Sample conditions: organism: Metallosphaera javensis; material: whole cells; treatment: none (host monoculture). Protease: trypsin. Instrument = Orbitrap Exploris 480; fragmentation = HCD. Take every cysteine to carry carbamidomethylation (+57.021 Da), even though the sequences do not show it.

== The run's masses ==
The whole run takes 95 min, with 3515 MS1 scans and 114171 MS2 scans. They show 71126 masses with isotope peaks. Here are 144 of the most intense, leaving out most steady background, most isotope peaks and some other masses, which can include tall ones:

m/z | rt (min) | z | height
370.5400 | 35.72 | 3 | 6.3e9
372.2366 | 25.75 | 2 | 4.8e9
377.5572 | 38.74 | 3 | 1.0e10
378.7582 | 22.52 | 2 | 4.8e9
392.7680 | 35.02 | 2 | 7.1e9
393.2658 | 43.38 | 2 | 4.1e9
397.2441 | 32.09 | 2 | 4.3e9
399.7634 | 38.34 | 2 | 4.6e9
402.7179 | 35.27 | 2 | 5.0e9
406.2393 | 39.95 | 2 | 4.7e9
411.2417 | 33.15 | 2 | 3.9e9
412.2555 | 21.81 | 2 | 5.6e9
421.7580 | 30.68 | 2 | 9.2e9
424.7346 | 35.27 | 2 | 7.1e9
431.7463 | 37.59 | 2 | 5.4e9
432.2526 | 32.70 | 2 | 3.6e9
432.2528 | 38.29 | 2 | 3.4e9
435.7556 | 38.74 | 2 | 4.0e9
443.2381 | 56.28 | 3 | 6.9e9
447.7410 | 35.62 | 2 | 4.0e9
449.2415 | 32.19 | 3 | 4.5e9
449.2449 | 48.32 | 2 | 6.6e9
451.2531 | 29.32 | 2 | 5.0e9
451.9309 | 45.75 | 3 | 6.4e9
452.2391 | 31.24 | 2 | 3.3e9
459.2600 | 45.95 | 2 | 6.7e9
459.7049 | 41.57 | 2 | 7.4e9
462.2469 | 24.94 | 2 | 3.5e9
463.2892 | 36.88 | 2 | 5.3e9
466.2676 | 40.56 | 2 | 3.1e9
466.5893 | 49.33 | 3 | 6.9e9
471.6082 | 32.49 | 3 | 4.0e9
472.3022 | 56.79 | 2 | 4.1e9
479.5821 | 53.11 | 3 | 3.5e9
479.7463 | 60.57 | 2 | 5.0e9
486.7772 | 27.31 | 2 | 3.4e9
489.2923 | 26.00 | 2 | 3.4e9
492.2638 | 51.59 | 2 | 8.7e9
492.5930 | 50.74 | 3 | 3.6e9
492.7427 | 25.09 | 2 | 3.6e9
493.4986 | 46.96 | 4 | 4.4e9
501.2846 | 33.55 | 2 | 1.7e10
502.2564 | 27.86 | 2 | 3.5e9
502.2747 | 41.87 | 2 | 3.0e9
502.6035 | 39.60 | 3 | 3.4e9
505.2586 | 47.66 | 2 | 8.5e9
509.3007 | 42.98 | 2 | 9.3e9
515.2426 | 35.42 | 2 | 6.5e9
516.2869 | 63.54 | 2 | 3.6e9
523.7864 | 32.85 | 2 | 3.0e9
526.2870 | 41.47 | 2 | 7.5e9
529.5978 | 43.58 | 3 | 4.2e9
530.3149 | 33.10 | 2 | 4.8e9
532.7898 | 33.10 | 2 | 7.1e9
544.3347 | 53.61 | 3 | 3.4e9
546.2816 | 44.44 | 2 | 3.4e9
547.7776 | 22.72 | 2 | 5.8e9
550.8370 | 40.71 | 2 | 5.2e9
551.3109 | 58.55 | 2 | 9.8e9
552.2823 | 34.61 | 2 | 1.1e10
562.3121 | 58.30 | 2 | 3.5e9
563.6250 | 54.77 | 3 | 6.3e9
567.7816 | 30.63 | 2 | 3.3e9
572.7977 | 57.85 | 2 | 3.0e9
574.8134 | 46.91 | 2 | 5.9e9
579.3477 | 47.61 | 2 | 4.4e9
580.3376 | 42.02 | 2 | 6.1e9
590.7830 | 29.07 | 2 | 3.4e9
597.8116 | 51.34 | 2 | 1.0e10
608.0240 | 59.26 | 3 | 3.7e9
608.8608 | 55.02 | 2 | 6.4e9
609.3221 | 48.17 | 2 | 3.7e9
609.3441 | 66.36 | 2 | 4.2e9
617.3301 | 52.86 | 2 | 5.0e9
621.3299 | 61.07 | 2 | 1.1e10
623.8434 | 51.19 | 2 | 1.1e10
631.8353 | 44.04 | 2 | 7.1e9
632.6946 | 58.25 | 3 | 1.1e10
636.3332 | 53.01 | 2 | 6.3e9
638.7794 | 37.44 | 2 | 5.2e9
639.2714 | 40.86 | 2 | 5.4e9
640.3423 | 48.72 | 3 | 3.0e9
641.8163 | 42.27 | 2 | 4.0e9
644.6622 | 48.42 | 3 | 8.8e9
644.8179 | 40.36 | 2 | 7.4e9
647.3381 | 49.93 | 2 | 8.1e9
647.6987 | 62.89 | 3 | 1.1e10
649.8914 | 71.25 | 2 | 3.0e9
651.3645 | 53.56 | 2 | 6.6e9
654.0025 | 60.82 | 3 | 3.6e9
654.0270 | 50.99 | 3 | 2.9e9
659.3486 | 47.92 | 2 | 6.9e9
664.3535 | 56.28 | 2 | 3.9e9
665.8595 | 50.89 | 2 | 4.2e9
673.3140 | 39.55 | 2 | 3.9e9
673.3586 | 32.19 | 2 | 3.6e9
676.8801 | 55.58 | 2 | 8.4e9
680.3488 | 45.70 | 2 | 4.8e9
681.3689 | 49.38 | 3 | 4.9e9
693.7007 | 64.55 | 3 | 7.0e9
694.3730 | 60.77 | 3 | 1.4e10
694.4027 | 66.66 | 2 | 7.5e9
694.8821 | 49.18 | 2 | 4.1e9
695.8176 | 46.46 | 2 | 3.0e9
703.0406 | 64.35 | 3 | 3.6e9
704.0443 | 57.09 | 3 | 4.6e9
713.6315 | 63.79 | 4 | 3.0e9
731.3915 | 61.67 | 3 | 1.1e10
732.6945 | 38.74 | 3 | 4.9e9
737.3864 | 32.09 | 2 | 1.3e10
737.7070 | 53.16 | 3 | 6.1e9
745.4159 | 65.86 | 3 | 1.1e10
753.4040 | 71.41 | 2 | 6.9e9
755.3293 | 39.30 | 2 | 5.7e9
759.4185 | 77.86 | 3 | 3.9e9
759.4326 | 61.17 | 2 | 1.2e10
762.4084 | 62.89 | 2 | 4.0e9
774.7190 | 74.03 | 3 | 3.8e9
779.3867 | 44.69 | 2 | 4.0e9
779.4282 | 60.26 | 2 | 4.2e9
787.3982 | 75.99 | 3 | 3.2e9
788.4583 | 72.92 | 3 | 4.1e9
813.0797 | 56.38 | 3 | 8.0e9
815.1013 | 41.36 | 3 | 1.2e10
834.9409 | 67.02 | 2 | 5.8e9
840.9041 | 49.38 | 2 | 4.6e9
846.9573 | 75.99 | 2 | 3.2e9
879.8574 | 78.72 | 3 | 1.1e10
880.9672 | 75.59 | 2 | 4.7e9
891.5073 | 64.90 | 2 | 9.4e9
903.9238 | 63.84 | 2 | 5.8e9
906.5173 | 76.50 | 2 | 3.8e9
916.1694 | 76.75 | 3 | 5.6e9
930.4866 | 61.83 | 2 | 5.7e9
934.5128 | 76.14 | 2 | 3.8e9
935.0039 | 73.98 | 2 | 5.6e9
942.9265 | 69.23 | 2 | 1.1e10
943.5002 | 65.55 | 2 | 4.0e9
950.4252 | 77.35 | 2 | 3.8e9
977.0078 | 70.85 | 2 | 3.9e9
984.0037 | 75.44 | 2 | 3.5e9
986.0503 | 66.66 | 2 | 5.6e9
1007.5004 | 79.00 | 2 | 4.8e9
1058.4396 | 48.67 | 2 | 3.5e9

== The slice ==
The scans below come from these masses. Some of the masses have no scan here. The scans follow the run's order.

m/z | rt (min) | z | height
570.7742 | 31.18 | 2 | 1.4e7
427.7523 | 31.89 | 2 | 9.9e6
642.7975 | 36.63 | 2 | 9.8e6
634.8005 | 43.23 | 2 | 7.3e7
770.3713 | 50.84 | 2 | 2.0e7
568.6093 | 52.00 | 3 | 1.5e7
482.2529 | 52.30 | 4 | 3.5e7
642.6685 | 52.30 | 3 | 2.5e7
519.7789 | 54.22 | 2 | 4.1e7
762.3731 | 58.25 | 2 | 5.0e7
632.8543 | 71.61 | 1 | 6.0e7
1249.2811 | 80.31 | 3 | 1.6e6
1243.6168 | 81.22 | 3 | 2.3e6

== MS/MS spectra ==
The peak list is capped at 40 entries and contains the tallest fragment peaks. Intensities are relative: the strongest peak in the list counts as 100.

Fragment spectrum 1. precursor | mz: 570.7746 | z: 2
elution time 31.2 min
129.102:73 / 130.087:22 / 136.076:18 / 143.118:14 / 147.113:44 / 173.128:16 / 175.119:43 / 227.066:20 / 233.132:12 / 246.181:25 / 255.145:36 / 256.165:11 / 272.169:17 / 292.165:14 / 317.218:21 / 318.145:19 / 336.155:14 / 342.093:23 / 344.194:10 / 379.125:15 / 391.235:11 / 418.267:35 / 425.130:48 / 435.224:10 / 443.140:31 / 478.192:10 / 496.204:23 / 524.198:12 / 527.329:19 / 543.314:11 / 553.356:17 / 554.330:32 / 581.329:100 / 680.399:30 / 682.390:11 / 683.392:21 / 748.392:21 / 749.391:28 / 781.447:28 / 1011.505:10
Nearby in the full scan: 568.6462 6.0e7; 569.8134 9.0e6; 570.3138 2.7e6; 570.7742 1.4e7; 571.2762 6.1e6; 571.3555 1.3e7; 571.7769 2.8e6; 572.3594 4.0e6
Candidate: EDDTVYTAVK
ID confidence: 0.99
Interpreted peaks: 129.102 -> y1-H2O, 130.087 -> y1-NH3, 136.076 -> immonium Y, 147.113 -> y1, 227.066 -> b2-H2O, 246.181 -> y2, 317.218 -> y3, 318.145 -> internal YTA-H2O, 336.155 -> internal YTA, 342.093 -> b3-H2O, 418.267 -> y4, 435.224 -> internal VYTA, 443.140 -> b4-H2O, 581.329 -> y5, 680.399 -> y6, 781.447 -> y7, 1011.505 -> y9

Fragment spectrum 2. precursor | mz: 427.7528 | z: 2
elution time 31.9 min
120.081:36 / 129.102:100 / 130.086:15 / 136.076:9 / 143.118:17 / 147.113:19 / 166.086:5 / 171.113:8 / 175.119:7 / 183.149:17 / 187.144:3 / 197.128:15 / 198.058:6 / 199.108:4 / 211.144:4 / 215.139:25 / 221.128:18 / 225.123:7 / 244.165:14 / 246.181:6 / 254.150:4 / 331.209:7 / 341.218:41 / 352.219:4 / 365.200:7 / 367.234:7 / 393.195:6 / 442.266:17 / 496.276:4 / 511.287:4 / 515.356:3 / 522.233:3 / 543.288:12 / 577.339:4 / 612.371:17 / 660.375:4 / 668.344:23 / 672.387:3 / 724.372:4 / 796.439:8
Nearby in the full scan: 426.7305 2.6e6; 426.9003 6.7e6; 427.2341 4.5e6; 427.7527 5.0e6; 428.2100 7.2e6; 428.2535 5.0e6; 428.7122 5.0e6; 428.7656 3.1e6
Candidate: ELGITPPK
ID confidence: 0.99
Interpreted peaks: 129.102 -> y1-H2O, 130.086 -> y1-NH3, 147.113 -> y1, 215.139 -> a2, 225.123 -> b2-H2O, 244.165 -> y2, 341.218 -> y3, 442.266 -> y4, 496.276 -> b5-H2O, 612.371 -> y6

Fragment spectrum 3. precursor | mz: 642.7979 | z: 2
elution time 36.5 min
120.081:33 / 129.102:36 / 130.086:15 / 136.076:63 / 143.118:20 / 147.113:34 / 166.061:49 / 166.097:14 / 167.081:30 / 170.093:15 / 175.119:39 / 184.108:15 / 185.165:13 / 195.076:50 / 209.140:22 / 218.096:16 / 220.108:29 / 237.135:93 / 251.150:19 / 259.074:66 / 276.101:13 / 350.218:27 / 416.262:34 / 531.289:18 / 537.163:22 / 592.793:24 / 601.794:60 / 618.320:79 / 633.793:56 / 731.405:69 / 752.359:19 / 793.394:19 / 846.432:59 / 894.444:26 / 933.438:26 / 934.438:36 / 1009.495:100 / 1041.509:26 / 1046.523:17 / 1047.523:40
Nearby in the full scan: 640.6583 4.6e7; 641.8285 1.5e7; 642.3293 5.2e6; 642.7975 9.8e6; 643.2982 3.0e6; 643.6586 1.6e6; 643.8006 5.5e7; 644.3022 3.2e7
Candidate: QM[+15.9949]YDLSDQIR
ID confidence: 0.99
Interpreted peaks: 136.076 -> immonium Y, 175.119 -> y1, 259.074 -> b2-NH3, 276.101 -> b2, 416.262 -> y3, 531.289 -> y4, 537.163 -> b4-NH3, 618.320 -> y5, 633.793 -> prec-H2O++, 731.405 -> y6, 846.432 -> y7, 1009.495 -> y8

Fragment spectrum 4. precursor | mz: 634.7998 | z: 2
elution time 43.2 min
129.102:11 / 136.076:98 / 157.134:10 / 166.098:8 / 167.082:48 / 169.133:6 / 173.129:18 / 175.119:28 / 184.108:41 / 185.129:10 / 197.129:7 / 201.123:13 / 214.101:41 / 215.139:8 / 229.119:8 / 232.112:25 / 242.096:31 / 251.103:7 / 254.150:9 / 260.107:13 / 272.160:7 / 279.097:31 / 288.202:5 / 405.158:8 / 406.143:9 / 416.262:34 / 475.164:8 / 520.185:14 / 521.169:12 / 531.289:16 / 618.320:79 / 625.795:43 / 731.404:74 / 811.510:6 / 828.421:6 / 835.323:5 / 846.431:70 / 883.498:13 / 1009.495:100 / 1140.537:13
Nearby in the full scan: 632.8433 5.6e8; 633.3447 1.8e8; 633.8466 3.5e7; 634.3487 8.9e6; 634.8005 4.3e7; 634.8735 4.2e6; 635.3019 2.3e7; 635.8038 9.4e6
Compared with scan 3, the neutral mass is about 16.00 Da lighter. Shared peaks include that scan's y1, y3, y4, y5, y6, y7 and y8. Shifted by that mass: that scan's b2 to 260.107.
Candidate: QMYDLSDQIR
ID confidence: 0.99
Interpreted peaks: 136.076 -> immonium Y, 173.129 -> internal LS-CO, 175.119 -> y1, 201.123 -> internal LS, 229.119 -> internal DL, 232.112 -> a2, 242.096 -> b2-H2O, 251.103 -> internal YD-CO, 260.107 -> b2, 279.097 -> internal YD, 288.202 -> y2, 405.158 -> b3-H2O, 406.143 -> b3-NH3, 416.262 -> y3, 520.185 -> b4-H2O, 521.169 -> b4-NH3, 531.289 -> y4, 618.320 -> y5, 625.795 -> prec-H2O++, 731.404 -> y6, 828.421 -> y7-H2O, 835.323 -> b7-H2O, 846.431 -> y7, 1009.495 -> y8, 1140.537 -> y9

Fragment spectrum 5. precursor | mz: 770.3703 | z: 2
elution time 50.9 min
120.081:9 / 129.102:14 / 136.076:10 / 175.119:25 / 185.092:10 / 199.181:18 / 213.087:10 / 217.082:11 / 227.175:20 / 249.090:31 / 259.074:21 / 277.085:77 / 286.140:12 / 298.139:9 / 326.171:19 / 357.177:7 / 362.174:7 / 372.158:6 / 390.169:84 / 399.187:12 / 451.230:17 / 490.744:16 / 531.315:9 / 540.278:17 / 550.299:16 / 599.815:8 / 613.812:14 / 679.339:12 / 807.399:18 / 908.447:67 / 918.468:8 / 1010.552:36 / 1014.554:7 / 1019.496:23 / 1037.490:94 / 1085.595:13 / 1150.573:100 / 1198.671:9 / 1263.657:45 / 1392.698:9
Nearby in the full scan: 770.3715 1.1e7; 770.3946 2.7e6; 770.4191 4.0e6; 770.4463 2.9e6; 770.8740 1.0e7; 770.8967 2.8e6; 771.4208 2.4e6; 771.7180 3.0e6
Candidate: unknown

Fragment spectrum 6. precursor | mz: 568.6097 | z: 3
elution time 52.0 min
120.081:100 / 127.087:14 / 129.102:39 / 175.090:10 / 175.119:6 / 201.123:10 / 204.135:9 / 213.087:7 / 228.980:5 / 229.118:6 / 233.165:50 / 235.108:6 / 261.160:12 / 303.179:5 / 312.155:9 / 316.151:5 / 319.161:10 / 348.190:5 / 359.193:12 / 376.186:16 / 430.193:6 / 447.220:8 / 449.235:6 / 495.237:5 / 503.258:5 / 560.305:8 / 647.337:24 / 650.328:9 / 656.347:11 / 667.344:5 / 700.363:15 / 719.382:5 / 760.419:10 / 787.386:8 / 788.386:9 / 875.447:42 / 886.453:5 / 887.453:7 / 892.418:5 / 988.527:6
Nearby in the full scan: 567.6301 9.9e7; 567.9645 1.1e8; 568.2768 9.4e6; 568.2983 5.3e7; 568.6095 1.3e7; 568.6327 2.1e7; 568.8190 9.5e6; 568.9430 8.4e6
Candidate: AMVYHMGVFAFTGSGK at M+1
ID confidence: 0.65
Interpreted peaks: 120.081 -> immonium F, 129.102 -> y1-H2O, 175.090 -> a2, 204.135 -> y2, 348.190 -> y4, 449.235 -> y5, 667.344 -> y7

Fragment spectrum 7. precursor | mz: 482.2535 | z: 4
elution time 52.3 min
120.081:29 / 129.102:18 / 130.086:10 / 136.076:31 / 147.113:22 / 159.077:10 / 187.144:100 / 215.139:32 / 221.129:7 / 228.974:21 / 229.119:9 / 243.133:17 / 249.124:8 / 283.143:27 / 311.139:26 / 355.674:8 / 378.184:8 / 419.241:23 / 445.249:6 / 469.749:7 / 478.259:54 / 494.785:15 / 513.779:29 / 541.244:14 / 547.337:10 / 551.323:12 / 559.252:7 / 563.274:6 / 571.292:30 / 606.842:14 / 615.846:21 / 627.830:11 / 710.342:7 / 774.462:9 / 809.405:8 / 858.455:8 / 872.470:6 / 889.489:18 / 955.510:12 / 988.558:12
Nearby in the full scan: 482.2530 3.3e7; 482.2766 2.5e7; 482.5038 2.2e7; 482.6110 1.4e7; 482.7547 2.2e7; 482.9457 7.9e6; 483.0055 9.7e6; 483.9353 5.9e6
Candidate: YFFTIIDAPGHRDFVK
ID confidence: 0.99
Interpreted peaks: 120.081 -> immonium F, 129.102 -> y1-H2O, 130.086 -> y1-NH3, 136.076 -> immonium Y, 147.113 -> y1, 221.129 -> internal FT-CO, 229.119 -> internal ID, 249.124 -> internal FT, 283.143 -> a2, 311.139 -> b2, 469.749 -> y8-NH3++, 478.259 -> y8++, 513.779 -> y9++, 541.244 -> b4-H2O, 559.252 -> b4, 571.292 -> y10++, 627.830 -> y11++, 710.342 -> internal PGHRDF, 858.455 -> y7, 955.510 -> y8
Probable second peptide in the scan: TIELVDNLKPFR (3+, m/z 482.28): 215.139 -> b2, 419.241 -> y3, 547.337 -> y4, 774.462 -> y6, 889.489 -> y7, 988.558 -> y8

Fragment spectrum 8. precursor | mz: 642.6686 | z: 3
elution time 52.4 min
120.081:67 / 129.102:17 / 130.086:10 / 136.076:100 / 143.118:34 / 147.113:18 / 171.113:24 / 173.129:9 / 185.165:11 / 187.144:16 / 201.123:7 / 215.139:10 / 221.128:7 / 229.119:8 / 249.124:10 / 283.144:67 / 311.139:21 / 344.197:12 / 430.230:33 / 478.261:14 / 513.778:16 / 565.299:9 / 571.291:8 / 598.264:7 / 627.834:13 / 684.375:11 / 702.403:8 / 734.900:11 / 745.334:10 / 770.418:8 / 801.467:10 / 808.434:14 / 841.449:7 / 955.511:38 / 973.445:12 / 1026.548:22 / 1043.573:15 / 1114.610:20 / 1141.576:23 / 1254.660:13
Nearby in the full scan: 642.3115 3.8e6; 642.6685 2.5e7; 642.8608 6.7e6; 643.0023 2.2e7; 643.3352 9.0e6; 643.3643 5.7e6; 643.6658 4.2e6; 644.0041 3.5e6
Same neutral mass as scan 7, at another charge and at about the same time. The peaks in common include scan 7's b2, y1, y8, y8++, y9++, y10++ and y11++.
Candidate: YFFTIIDAPGHRDFVK
ID confidence: 0.99
Interpreted peaks: 120.081 -> immonium F, 129.102 -> y1-H2O, 130.086 -> y1-NH3, 136.076 -> immonium Y, 147.113 -> y1, 187.144 -> internal TI-CO, 201.123 -> internal ID-CO, 215.139 -> internal TI, 221.128 -> internal FT-CO, 229.119 -> internal ID, 249.124 -> internal FT, 283.144 -> a2, 311.139 -> b2, 478.261 -> y8++, 513.778 -> y9++, 571.291 -> y10++, 627.834 -> y11++, 684.375 -> y12++, 734.900 -> y13++, 808.434 -> y14++, 955.511 -> y8, 1026.548 -> y9, 1141.576 -> y10, 1254.660 -> y11
Probable second peptide in the scan: AVAGGGAVEIEIAK (2+, m/z 642.86): 171.113 -> b2, 702.403 -> y6, 801.467 -> y7, 1043.573 -> y11, 1114.610 -> y12

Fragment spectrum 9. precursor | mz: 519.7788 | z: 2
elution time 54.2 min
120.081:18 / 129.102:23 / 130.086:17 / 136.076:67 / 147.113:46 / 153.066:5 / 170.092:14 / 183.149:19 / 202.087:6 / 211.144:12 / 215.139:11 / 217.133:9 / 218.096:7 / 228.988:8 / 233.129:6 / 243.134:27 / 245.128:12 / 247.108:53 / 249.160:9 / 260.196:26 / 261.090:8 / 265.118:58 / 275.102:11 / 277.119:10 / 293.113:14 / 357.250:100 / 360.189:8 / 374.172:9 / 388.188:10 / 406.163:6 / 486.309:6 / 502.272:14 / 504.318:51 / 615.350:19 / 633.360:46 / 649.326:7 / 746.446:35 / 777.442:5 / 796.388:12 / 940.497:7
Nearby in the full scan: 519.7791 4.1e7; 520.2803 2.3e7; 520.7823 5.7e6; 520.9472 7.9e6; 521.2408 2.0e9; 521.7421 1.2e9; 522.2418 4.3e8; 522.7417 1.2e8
Candidate: EYIEFPLK
ID confidence: 0.98
Interpreted peaks: 120.081 -> immonium F, 129.102 -> y1-H2O, 130.086 -> y1-NH3, 136.076 -> immonium Y, 147.113 -> y1, 183.149 -> internal PL-CO, 211.144 -> internal PL, 215.139 -> internal IE-CO, 217.133 -> internal FP-CO, 243.134 -> internal IE, 245.128 -> internal FP, 260.196 -> y2, 265.118 -> a2, 275.102 -> b2-H2O, 277.119 -> internal EF, 293.113 -> b2, 357.250 -> y3, 374.172 -> internal EFP, 388.188 -> b3-H2O, 486.309 -> y4-H2O, 504.318 -> y4, 615.350 -> y5-H2O, 633.360 -> y5, 746.446 -> y6

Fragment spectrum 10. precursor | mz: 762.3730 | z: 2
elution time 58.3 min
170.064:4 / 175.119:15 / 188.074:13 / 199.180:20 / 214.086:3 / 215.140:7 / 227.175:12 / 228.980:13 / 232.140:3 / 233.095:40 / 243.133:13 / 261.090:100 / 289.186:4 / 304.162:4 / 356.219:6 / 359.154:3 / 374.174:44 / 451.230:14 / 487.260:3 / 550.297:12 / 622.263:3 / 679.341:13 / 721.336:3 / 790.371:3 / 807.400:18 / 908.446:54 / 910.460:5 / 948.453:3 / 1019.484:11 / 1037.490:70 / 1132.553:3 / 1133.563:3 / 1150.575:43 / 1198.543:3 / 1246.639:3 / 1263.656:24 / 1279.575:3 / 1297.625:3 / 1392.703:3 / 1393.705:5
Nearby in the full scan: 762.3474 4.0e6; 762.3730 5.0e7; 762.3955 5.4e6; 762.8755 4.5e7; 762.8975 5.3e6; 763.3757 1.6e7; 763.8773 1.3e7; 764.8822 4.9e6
Candidate: no reliable match

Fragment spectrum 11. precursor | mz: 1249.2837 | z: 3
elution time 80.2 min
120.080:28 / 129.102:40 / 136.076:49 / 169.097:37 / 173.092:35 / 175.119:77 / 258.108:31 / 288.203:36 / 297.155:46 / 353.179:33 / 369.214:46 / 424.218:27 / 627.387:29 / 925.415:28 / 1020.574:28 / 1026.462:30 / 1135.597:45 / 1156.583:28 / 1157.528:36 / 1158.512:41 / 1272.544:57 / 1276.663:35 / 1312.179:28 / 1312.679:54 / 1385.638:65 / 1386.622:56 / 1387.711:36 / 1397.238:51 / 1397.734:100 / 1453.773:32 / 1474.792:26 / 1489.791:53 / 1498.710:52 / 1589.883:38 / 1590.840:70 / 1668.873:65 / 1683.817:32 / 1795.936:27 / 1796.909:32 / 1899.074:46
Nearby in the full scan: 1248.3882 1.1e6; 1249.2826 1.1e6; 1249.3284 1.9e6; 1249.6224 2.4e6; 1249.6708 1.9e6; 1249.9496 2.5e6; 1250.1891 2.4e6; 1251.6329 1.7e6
Candidate: TALTLAEYLAFEQDM[+15.9949]HVLAILIDMTNYCEALR at M+1
ID confidence: 0.85
Other candidates: TALTLAEYLAFEQDMH[+15.9949]VLAILIDMTNYCEALR at M+1, probability 0.05
Interpreted peaks for the leading candidate: 120.080 -> immonium F, 136.076 -> immonium Y, 173.092 -> b2, 175.119 -> y1, 288.203 -> y2, 369.214 -> b4-H2O, 925.415 -> y7, 1026.462 -> y8, 1157.528 -> y9, 1272.544 -> y10, 1385.638 -> y11, 1498.710 -> y12, 1795.936 -> y15

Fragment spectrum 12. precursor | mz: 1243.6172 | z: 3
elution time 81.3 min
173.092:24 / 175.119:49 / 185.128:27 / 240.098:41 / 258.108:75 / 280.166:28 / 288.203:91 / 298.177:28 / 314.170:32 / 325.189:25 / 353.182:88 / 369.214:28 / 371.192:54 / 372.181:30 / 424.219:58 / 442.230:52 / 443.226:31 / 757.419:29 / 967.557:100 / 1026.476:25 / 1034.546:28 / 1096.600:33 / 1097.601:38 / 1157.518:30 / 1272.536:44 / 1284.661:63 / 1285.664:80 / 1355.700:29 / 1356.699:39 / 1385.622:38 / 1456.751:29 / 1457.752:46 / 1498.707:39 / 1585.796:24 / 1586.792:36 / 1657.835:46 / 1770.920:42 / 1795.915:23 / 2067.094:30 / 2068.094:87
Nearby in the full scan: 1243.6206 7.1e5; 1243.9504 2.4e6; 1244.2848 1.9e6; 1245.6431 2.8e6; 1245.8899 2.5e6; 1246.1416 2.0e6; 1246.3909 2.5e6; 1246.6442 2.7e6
Candidate: TALTLAEYLAFEQDMHVLAILIDMTNYCEALR
ID confidence: 0.90
Interpreted peaks: 173.092 -> b2, 175.119 -> y1, 288.203 -> y2, 314.170 -> internal LAE, 369.214 -> b4-H2O, 1026.476 -> y8, 1157.518 -> y9, 1272.536 -> y10, 1385.622 -> y11, 1498.707 -> y12, 1795.915 -> y15

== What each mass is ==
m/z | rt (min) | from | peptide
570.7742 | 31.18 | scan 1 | EDDTVYTAVK
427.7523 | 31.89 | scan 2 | ELGITPPK
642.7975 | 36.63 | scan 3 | QM[+15.9949]YDLSDQIR
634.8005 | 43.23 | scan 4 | QMYDLSDQIR
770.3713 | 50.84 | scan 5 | no label
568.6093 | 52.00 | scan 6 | AMVYHMGVFAFTGSGK at M+1 (uncertain)
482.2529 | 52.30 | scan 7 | YFFTIIDAPGHRDFVK
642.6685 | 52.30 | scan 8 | YFFTIIDAPGHRDFVK
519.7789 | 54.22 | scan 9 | EYIEFPLK
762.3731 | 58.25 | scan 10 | no label
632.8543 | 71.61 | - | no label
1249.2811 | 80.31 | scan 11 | TALTLAEYLAFEQDM[+15.9949]HVLAILIDMTNYCEALR at M+1 (site uncertain)
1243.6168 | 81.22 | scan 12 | TALTLAEYLAFEQDMHVLAILIDMTNYCEALR